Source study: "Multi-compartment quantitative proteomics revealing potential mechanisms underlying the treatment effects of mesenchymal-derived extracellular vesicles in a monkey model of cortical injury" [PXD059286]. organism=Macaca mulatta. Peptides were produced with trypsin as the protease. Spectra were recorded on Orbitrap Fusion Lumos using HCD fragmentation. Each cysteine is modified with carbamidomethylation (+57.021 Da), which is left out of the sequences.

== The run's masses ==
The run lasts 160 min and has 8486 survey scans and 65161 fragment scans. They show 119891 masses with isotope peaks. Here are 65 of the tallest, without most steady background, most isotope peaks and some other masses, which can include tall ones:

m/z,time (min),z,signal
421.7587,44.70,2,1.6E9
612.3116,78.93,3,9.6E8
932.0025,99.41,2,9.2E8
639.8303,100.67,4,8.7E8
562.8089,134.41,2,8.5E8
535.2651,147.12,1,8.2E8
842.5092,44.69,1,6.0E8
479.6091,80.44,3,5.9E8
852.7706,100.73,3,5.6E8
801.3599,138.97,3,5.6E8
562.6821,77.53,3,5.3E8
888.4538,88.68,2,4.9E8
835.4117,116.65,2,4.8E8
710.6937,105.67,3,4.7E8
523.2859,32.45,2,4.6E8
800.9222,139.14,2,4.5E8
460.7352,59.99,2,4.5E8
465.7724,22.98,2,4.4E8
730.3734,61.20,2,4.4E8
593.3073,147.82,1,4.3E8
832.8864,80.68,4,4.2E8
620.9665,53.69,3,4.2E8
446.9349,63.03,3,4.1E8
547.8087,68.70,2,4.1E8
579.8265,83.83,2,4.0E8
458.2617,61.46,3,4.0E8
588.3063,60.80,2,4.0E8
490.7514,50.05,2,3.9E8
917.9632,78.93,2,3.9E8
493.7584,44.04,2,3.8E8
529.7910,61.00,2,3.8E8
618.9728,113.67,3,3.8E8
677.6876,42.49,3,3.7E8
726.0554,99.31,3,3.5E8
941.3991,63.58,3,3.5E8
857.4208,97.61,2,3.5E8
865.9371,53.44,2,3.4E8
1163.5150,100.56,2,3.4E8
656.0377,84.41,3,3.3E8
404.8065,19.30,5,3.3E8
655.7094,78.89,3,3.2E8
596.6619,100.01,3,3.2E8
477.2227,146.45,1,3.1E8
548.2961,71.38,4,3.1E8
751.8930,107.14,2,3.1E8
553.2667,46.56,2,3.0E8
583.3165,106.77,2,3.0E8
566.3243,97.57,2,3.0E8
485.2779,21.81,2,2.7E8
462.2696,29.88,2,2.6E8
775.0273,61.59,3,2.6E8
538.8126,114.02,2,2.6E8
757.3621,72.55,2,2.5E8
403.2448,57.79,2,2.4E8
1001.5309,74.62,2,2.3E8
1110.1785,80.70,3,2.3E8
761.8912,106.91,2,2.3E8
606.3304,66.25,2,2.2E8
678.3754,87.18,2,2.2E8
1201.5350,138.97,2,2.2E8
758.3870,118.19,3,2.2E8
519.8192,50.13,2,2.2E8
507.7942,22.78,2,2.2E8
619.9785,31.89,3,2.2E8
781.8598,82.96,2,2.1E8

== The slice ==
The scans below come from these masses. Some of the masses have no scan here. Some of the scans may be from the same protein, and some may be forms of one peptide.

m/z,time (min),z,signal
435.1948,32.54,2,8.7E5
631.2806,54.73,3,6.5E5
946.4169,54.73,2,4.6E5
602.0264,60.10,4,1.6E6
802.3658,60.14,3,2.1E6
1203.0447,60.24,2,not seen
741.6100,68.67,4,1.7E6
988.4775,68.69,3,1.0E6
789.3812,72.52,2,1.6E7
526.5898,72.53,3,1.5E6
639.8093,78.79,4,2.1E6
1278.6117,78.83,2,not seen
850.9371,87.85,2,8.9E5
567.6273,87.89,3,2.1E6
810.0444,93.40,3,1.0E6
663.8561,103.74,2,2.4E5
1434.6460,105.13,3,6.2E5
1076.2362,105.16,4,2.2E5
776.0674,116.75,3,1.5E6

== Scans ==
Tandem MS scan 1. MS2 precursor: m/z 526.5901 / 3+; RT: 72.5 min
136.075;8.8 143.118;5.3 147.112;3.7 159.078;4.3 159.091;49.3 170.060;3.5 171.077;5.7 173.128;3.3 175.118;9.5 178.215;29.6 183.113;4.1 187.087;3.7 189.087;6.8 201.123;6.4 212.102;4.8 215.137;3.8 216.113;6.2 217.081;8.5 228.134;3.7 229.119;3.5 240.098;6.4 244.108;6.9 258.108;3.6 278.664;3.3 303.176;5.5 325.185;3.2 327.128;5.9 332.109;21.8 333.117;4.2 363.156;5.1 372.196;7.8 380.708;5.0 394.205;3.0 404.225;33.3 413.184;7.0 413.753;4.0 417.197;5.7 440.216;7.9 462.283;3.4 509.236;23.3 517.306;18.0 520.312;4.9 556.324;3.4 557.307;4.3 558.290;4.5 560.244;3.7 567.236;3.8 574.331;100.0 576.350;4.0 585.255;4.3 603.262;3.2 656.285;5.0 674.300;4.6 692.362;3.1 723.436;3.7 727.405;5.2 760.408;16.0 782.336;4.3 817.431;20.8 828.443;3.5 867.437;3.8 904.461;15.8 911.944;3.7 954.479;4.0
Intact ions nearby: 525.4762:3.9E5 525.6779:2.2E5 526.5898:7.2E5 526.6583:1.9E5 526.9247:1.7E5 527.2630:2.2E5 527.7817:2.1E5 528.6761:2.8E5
What each peak is:
- 159.078: int GT
- 159.091: imm. W
- 175.118: y1
- 189.087: a2
- 201.123: int DI-28
- 215.137: int LT
- 216.113: int GW-28
- 217.081: b2
- 229.119: int DI
- 244.108: int GW
- 278.664: y5-18^2+
- 303.176: y2
- 332.109: b3
- 372.196: y6-17^2+
- 380.708: y6^2+
- 404.225: y3
- 517.306: y4
- 556.324: y5-18
- 557.307: y5-17
- 558.290: y11-18^2+
- 574.331: y5
- 585.255: b6-18
- 603.262: b6
- 656.285: b7-18
- 674.300: b7
- 760.408: y6
- 817.431: y7
- 904.461: y8
Potential peptides:
1) TDDIGTASGWGLTQR 99%
Protein: Mannan-binding lectin serine protease 2 (MASP2, F6SW75)

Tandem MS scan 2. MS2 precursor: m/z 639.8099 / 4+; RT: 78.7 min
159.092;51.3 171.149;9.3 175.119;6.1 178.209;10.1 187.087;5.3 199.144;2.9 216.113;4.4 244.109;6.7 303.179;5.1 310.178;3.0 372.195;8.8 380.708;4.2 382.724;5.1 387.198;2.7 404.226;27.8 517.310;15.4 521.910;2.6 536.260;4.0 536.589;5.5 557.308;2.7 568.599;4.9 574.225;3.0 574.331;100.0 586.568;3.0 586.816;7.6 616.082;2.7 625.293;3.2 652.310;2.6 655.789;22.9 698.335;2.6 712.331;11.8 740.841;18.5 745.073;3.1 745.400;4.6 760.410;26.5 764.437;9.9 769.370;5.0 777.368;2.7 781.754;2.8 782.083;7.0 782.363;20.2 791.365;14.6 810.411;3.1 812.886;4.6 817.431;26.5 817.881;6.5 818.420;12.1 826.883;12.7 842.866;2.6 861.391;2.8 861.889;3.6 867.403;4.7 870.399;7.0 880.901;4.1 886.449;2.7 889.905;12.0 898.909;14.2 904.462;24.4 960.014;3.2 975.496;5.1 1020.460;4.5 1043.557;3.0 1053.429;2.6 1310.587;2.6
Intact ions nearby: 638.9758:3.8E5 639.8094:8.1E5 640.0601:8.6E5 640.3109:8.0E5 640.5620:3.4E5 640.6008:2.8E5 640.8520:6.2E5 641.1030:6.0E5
Against scan 1, the neutral mass is about 978.46 Da heavier. Recurring here: scan 1's y2, y3, y4, y5, y6, y6^2+, y7 and y8.
What each peak is:
- 159.092: imm. W
- 175.119: y1
- 216.113: int GW-28
- 244.109: int GW
- 303.179: y2
- 372.195: y6-17^2+
- 380.708: y6^2+
- 387.198: y3-17
- 404.226: y3
- 517.310: y4
- 557.308: y5-17
- 574.331: y5
- 655.789: b11^2+
- 712.331: b12^2+
- 740.841: b13^2+
- 760.410: y6
- 782.363: b14-18^2+
- 791.365: b14^2+
- 817.431: y7
- 817.881: b15-18^2+
- 826.883: b15^2+
- 861.391: b16-18^2+
- 861.889: b16-17^2+
- 870.399: b16^2+
- 886.449: y8-18
- 889.905: b17-18^2+
- 898.909: b17^2+
- 904.462: y8
- 975.496: y9
- 1020.460: b19^2+
Potential peptides:
1) KEAESFMRTDDIGTASGWGLTQR 99%
Protein: Mannan-binding lectin serine protease 2 (MASP2, F6SW75)

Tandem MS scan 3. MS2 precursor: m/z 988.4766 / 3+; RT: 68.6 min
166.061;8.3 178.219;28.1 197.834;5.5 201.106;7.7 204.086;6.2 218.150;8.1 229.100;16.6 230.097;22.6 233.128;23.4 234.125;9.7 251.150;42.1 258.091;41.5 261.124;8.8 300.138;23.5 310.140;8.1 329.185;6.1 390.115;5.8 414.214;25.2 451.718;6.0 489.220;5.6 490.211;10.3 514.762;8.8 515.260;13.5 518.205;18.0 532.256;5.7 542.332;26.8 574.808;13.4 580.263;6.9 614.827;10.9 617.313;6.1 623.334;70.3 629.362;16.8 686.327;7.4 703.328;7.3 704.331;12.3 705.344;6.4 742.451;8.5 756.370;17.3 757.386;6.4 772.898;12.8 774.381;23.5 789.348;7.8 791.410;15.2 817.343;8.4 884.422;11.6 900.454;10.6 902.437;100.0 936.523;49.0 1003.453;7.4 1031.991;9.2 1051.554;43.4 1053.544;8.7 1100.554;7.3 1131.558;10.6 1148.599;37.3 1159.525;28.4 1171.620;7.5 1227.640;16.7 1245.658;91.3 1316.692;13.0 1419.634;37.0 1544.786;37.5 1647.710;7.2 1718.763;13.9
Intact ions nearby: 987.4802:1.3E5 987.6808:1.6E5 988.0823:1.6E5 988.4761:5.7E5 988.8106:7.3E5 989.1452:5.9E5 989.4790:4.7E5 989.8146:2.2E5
What each peak is:
- 201.106: int PM-28
- 218.150: y2
- 229.100: int PM
- 230.097: int PC-28
- 233.128: int PY-28
- 251.150: b2
- 258.091: int PC
- 261.124: int PY
- 300.138: int PMA
- 310.140: int PPN[+0.9840]
- 329.185: y3-17
- 414.214: b3
- 451.718: b8^2+
- 489.220: int PYPM
- 515.260: b4
- 518.205: int PCPY
- 542.332: y5
- 574.808: y11^2+
- 580.263: b10^2+
- 614.827: y12-17^2+
- 623.334: y12^2+
- 629.362: y6
- 742.451: y7
- 756.370: b7-18
- 772.898: y15^2+
- 774.381: b7
- 884.422: b8-18
- 902.437: b8
- 936.523: y9
- 1051.554: y10
- 1148.599: y11
- 1159.525: b10
- 1227.640: y12-18
- 1245.658: y12
- 1316.692: y13
- 1419.634: b12
- 1544.786: y15
- 1647.710: b14
- 1718.763: b15
Potential peptides:
1) IHYTSTAQPCPYPMAPPN[+0.9840]GHLSPVQAK 98%
Protein: Mannan-binding lectin serine protease 2 (MASP2, F6SW75)

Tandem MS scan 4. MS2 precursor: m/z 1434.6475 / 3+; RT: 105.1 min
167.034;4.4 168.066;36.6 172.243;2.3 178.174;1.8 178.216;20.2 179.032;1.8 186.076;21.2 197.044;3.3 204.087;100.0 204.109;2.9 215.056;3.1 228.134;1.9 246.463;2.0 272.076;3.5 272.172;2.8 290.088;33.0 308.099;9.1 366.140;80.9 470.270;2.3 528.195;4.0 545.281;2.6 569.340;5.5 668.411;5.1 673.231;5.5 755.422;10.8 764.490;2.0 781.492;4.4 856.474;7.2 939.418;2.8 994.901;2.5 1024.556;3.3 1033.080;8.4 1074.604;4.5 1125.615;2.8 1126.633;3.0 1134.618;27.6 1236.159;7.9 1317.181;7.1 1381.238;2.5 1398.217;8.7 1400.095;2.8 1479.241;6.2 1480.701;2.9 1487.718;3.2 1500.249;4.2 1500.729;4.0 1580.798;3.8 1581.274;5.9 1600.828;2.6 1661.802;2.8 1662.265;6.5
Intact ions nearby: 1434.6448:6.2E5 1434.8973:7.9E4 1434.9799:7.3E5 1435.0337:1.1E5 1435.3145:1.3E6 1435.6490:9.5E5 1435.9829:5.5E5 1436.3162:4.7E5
What each peak is:
- 168.066: HexNAc-2H2O
- 186.076: HexNAc-H2O
- 204.087: HexNAc
- 228.134: b2
- 272.172: y2
- 290.088: NeuGc-H2O
- 308.099: NeuGc
- 366.140: HexHexNAc
- 470.270: b4
- 528.195: Hex2HexNAc
- 545.281: y4
- 569.340: b5
- 668.411: b6
- 755.422: y6
- 781.492: b7
- 856.474: y7
- 1033.080: Y0^2+
- 1134.618: Y1^2+
- 1236.159: Y2^2+
- 1317.181: Y3^2+
- 1398.217: Y4^2+
- 1479.241: Y5^2+
Potential peptides:
1) LNNKVVINSN[+2236.7623]ITPICLPR 90%
Protein: Mannan-binding lectin serine protease 2 (MASP2, F6SW75)

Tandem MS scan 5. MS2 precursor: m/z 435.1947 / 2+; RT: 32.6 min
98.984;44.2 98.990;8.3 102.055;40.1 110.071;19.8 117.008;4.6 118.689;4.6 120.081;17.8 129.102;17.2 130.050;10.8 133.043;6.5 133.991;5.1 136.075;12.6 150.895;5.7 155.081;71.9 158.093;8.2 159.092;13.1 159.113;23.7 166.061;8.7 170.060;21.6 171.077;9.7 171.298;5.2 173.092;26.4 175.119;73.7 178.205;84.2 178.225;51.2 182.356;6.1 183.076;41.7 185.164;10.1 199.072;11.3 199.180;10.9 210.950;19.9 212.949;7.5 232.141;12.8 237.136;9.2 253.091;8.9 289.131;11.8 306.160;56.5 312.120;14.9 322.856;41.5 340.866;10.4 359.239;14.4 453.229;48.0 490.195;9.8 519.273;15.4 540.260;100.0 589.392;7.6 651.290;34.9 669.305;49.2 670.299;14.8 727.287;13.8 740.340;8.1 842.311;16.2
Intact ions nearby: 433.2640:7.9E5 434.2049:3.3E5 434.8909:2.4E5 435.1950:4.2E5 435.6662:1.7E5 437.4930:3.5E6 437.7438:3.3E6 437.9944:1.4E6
What each peak is:
- 102.055: a1
- 120.081: imm. F
- 158.093: y1-17
- 173.092: a2
- 175.119: y1
- 183.076: b2-18
- 289.131: y2-17
- 306.160: y2
- 312.120: b3-18
- 453.229: y3
- 540.260: y4
- 651.290: y5-18
- 669.305: y5
- 740.340: y6
Potential peptides:
1) EAESFMR 99%
Protein: Mannan-binding lectin serine protease 2 (MASP2, F6SW75)

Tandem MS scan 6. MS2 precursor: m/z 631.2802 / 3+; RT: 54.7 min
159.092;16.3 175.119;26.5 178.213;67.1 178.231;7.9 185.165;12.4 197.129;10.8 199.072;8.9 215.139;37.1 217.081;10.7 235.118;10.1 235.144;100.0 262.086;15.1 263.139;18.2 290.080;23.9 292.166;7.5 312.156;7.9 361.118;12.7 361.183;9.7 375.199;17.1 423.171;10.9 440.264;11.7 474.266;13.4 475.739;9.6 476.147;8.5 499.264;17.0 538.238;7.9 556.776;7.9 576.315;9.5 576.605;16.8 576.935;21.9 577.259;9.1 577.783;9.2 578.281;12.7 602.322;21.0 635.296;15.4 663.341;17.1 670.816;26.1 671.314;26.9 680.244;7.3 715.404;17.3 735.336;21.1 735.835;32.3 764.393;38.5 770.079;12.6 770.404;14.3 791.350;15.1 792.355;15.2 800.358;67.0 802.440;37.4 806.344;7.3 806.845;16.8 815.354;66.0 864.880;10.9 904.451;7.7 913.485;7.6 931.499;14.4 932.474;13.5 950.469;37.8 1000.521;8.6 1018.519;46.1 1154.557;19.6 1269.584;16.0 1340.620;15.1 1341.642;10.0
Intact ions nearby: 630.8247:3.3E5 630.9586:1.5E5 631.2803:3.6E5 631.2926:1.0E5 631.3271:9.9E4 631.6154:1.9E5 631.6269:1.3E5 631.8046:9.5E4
What each peak is:
- 159.092: imm. W
- 175.119: y1
- 235.144: a2
- 262.086: int CE-28
- 263.139: b2
- 290.080: int CE
- 361.118: int CEA
- 361.183: y3
- 423.171: b3
- 475.739: y8^2+
- 476.147: int CEAD
- 576.315: y5
- 577.783: y10^2+
- 578.281: y10^2+ iso1
- 635.296: y11^2+
- 663.341: y6
- 670.816: y12^2+
- 671.314: y12^2+ iso1
- 735.336: y13^2+
- 735.835: y13^2+ iso1
- 764.393: y7
- 806.344: y14-18^2+
- 806.845: y14-17^2+
- 815.354: y14^2+
- 864.880: y15^2+
- 950.469: y8
- 1154.557: y10
- 1269.584: y11
- 1340.620: y12
Potential peptides:
1) YVCEADGFWTSSKGER 99%
Protein: Mannan-binding lectin serine protease 2 (MASP2, F6SW75)
Probably co-isolated: ELSESLQVAER (2+, m/z 630.82): y3 375.199, y4 474.266, y5 602.322, y7 802.440, y9 1018.519

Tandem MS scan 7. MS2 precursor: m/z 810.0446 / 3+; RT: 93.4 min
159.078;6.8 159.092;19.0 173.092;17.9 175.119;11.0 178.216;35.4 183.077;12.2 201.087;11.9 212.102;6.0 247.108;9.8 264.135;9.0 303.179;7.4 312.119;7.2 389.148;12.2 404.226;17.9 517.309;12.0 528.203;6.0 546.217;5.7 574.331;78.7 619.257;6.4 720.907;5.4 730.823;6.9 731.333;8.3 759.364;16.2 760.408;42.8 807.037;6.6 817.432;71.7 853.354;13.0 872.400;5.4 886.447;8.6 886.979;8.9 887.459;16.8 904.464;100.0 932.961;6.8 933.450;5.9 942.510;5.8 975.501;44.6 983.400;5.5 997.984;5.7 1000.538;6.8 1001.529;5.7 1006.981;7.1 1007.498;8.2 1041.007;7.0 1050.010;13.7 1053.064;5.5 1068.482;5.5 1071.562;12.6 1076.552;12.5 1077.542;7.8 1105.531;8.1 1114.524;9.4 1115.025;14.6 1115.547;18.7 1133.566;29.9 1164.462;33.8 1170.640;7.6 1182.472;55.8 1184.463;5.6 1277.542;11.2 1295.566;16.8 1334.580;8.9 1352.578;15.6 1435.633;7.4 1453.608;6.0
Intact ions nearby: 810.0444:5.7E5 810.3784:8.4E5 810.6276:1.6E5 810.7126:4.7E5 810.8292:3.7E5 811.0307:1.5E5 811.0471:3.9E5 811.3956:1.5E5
Against scan 2, the neutral mass is about 128.10 Da lighter. The peaks in common include that scan's y2, y3, y4, y5, y6, y7, y8 and y9.
What each peak is:
- 159.078: int GT
- 159.092: imm. W
- 173.092: a2
- 175.119: y1
- 183.077: b2-18
- 201.087: b2
- 303.179: y2
- 312.119: b3-18
- 404.226: y3
- 517.309: y4
- 546.217: b5-18
- 574.331: y5
- 760.408: y6
- 817.432: y7
- 886.447: y8-18
- 904.464: y8
- 932.961: y17^2+
- 975.501: y9
- 997.984: y18-17^2+
- 1041.007: y19-18^2+
- 1050.010: y19^2+
- 1076.552: y10
- 1105.531: y20-18^2+
- 1114.524: y20^2+
- 1115.025: y20^2+ iso1
- 1133.566: y11
- 1164.462: b10-18
- 1182.472: b10
- 1277.542: b11-18
- 1295.566: b11
- 1334.580: b12-18
- 1352.578: b12
Potential peptides:
1) EAESFMRTDDIGTASGWGLTQR 99%
Protein: Mannan-binding lectin serine protease 2 (MASP2, F6SW75)

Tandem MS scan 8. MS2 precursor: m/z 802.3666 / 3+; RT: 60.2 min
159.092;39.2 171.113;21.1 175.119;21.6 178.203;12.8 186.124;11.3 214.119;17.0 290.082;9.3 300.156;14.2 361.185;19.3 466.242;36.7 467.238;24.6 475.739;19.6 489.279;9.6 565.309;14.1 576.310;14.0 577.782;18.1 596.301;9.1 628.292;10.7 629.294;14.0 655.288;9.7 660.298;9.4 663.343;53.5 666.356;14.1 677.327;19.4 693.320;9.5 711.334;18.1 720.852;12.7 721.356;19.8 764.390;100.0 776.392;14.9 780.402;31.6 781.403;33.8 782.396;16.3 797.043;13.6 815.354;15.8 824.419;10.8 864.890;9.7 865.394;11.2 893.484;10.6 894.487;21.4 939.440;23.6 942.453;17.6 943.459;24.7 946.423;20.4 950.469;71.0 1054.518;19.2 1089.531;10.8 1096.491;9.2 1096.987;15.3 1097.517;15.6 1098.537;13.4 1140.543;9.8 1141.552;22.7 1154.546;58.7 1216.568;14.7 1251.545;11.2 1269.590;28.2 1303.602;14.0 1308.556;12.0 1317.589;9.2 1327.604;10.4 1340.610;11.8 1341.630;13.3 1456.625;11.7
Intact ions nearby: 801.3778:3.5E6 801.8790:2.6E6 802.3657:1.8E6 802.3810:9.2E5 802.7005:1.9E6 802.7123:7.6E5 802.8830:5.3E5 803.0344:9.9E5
Compared with scan 6, this peptide measures about 513.26 Da heavier. Shared peaks include that scan's y7, y8, y8^2+, y10^2+, y11, y12, y14^2+ and y15^2+. Shifted by that mass: that scan's b2 to 776.392 (b7 here).
What each peak is:
- 159.092: imm. W
- 175.119: y1
- 186.124: a2
- 214.119: b2
- 290.082: int CE
- 361.185: y3
- 475.739: y8^2+
- 489.279: y4
- 576.310: y5
- 577.782: y10^2+
- 660.298: b6-17
- 663.343: y6
- 677.327: b6
- 764.390: y7
- 776.392: b7
- 815.354: y14^2+
- 864.890: y15^2+
- 865.394: y15^2+ iso1
- 946.423: y16^2+
- 950.469: y8
- 1096.491: y19^2+
- 1096.987: y19^2+ iso1
- 1251.545: b11
- 1269.590: y11
- 1308.556: b12
- 1340.610: y12
Potential peptides:
1) VNDGKYVCEADGFWTSSKGER 99%
Protein: Mannan-binding lectin serine protease 2 (MASP2, F6SW75)
Probably co-isolated: LKTQFNNNEYSQDLDAYNTK (3+, m/z 802.71): y5 596.301, y6 711.334, y7 824.419, y8 939.440, b9 1089.531, y11 1317.589

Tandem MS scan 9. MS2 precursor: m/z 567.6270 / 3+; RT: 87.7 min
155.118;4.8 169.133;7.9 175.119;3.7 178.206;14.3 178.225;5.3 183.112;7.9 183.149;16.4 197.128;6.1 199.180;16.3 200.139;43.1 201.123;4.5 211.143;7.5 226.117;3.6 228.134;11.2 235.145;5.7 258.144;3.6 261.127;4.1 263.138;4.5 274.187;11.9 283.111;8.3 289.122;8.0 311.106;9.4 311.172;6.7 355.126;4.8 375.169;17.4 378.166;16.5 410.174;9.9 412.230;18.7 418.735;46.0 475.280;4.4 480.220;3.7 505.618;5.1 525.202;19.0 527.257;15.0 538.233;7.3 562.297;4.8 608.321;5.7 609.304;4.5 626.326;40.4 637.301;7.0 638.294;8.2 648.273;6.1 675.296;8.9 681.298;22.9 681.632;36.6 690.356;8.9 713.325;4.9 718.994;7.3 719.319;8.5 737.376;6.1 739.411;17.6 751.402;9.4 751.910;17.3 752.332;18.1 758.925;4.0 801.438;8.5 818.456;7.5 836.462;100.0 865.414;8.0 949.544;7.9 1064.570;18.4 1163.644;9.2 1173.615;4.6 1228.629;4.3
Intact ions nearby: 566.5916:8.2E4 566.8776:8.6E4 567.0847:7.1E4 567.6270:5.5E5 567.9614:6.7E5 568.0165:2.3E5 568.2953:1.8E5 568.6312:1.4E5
What each peak is:
- 183.149: int IP-28
- 200.139: a2
- 211.143: int IP
- 228.134: b2
- 235.145: int YV-28
- 258.144: y2-17
- 261.127: int LM[+15.9949]
- 263.138: int YV
- 283.111: int M[+15.9949]Y-28
- 311.106: int M[+15.9949]Y
- 311.172: b3-64
- 375.169: b3
- 378.166: int YVD
- 410.174: int M[+15.9949]YV
- 412.230: y3
- 418.735: y7^2+
- 475.280: y8^2+
- 480.220: int VDHQ
- 525.202: int M[+15.9949]YVD
- 527.257: y4
- 538.233: b4
- 562.297: int PIVDH
- 608.321: y5-18
- 609.304: y5-17
- 626.326: y5
- 637.301: b5
- 690.356: int PIVDHQ
- 737.376: y12^2+
- 739.411: y6
- 752.332: b6
- 818.456: y7-18
- 836.462: y7
- 865.414: b7
- 949.544: y8
- 1064.570: y9
- 1163.644: y10
Potential peptides:
1) NLM[+15.9949]YVDIPIVDHQK 99%
Protein: Mannan-binding lectin serine protease 2 (MASP2, F6SW75)

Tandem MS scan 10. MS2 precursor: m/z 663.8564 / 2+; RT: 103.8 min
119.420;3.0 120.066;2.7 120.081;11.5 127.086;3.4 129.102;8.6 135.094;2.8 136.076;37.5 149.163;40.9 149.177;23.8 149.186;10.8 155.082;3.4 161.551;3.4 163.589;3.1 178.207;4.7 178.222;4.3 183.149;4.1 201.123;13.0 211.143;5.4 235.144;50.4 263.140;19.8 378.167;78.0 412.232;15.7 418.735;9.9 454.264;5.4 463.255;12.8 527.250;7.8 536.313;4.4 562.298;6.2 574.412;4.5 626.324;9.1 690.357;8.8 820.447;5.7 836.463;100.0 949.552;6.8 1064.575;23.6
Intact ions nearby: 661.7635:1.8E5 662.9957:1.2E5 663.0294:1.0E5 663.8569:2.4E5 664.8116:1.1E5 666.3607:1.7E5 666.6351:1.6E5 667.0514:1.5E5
Compared with scan 9, the neutral mass is about 374.16 Da lighter. Recurring here: that scan's y3, y5, y7, y7^2+, y8 and y9. Moved by the same mass: scan 9's b5 to 263.140 (b2 here), b6 to 378.167 (b3 here).
What each peak is:
- 129.102: y1-18
- 136.076: imm. Y
- 183.149: int IP-28
- 211.143: int IP
- 235.144: a2
- 263.140: b2
- 378.167: b3
- 412.232: y3
- 418.735: y7^2+
- 562.298: int PIVDH
- 626.324: y5
- 690.357: int PIVDHQ
- 836.463: y7
- 949.552: y8
- 1064.575: y9
Potential peptides:
1) YVDIPIVDHQK 99%
Protein: Mannan-binding lectin serine protease 2 (MASP2, F6SW75)

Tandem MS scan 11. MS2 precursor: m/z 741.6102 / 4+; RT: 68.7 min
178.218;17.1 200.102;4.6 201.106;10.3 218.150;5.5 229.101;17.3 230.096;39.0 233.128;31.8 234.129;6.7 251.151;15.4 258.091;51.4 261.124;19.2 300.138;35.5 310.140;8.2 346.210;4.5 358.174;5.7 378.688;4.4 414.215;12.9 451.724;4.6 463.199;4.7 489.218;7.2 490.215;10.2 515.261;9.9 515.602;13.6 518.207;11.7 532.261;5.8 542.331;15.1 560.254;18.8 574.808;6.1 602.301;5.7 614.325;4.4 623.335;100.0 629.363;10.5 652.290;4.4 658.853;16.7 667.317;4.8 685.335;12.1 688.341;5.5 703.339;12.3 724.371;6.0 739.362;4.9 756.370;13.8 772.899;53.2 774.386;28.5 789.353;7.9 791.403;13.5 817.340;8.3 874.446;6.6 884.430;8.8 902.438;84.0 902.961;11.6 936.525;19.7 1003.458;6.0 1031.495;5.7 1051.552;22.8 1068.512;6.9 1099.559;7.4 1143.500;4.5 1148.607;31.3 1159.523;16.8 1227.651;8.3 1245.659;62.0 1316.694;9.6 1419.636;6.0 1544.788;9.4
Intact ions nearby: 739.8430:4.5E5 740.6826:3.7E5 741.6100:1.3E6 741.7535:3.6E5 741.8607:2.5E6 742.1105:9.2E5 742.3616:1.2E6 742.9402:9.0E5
Same neutral mass as scan 3, in a different charge state and at about the same time. The peaks in common include that scan's y10, y11, y11^2+, y12, y12^2+, y13, y15 and y15^2+.
What each peak is:
- 200.102: int AQ
- 201.106: int PM-28
- 218.150: y2
- 229.101: int PM
- 230.096: int PC-28
- 233.128: int PY-28
- 234.129: int PY-28 iso1
- 251.151: b2
- 258.091: int PC
- 261.124: int PY
- 300.138: int PMA
- 310.140: int PPN[+0.9840]
- 346.210: y3
- 358.174: int PYP
- 378.688: b7-18^2+
- 414.215: b3
- 451.724: b8^2+
- 463.199: int YPMA
- 489.218: int PYPM
- 515.261: b4
- 515.602: y15^3+
- 518.207: int PCPY
- 542.331: y5
- 560.254: int PYPMA
- 574.808: y11^2+
- 602.301: b5
- 614.325: y12-18^2+
- 623.335: y12^2+
- 629.363: y6
- 658.853: y13^2+
- 685.335: b6-18
- 703.339: b6
- 724.371: y14^2+
- 756.370: b7-18
- 772.899: y15^2+
- 774.386: b7
- 874.446: a8
- 884.430: b8-18
- 902.438: b8
- 902.961: y17^2+
- 936.525: y9
- 1031.495: y19^2+
- 1051.552: y10
- 1148.607: y11
- 1159.523: b10
- 1227.651: y12-18
- 1245.659: y12
- 1316.694: y13
- 1419.636: b12
- 1544.788: y15
Potential peptides:
1) IHYTSTAQPCPYPMAPPN[+0.9840]GHLSPVQAK 99%
Protein: Mannan-binding lectin serine protease 2 (MASP2, F6SW75)

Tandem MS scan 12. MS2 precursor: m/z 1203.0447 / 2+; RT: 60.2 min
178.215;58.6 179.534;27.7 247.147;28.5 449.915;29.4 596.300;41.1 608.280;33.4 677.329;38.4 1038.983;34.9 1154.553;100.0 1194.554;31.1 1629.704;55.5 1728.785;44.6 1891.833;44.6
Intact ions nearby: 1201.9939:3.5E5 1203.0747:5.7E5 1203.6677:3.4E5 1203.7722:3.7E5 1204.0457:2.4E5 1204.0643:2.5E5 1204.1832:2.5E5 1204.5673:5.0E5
What each peak is:
- 677.329: b6
- 1038.983: y18^2+
- 1154.553: y10
- 1629.704: y14
- 1728.785: y15
- 1891.833: y16
Potential peptides:
1) VNDGKYVCEADGFWTSSKGER 90%
Protein: Mannan-binding lectin serine protease 2 (MASP2, F6SW75)

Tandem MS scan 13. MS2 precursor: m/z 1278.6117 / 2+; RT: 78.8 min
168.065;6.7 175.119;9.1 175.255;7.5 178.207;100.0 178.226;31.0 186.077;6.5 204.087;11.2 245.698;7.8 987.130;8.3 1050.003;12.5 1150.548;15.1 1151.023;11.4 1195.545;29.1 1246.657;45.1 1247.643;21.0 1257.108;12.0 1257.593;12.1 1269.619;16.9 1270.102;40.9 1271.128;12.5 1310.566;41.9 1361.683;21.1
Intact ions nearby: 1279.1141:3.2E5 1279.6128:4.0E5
Relative to scan 7, this peptide measures about 128.10 Da heavier. The peaks in common include scan 7's y1 and y19^2+. Shifted by that mass: that scan's b10 to 1310.566 (b11 here).
What each peak is:
- 175.119: y1
- 1050.003: y19^2+
- 1195.545: b10
- 1246.657: y12
- 1269.619: p-18^2+
- 1270.102: p-17^2+
- 1310.566: b11
- 1361.683: y13
Potential peptides:
1) KEAESFMRTDDIGTASGWGLTQR 60%
2) none of these 40%
Protein: Mannan-binding lectin serine protease 2 (MASP2, F6SW75), if the peptide is right

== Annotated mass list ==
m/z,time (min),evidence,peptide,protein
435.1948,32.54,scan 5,EAESFMR,MASP2
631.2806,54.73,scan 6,YVCEADGFWTSSKGER,MASP2
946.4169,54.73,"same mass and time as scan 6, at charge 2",YVCEADGFWTSSKGER,MASP2
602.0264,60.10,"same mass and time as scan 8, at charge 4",VNDGKYVCEADGFWTSSKGER,MASP2
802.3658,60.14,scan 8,VNDGKYVCEADGFWTSSKGER,MASP2
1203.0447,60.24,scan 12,VNDGKYVCEADGFWTSSKGER,MASP2
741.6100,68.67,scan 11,IHYTSTAQPCPYPMAPPN[+0.9840]GHLSPVQAK,MASP2
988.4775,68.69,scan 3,IHYTSTAQPCPYPMAPPN[+0.9840]GHLSPVQAK,MASP2
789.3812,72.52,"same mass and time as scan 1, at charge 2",TDDIGTASGWGLTQR,MASP2
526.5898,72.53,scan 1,TDDIGTASGWGLTQR,MASP2
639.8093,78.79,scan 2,KEAESFMRTDDIGTASGWGLTQR,MASP2
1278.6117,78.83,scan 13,KEAESFMRTDDIGTASGWGLTQR (uncertain),"MASP2, if the peptide is right"
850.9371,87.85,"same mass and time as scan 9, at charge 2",NLM[+15.9949]YVDIPIVDHQK,MASP2
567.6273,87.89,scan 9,NLM[+15.9949]YVDIPIVDHQK,MASP2
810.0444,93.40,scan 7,EAESFMRTDDIGTASGWGLTQR,MASP2
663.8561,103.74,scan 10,YVDIPIVDHQK,MASP2
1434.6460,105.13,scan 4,LNNKVVINSN[+2236.7623]ITPICLPR,MASP2
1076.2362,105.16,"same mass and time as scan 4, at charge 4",LNNKVVINSN[+2236.7623]ITPICLPR,MASP2
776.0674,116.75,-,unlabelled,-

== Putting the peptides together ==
- Scans 1, 2, 3, 4, 5, 6, 7, 8, 9, 10, 11 and 12: 10 peptides of Mannan-binding lectin serine protease 2 (MASP2, F6SW75). These scans cover residues 291-317, 405-425, 538-578 and 584-597 of its 686 residues. Scan 13 may belong here too.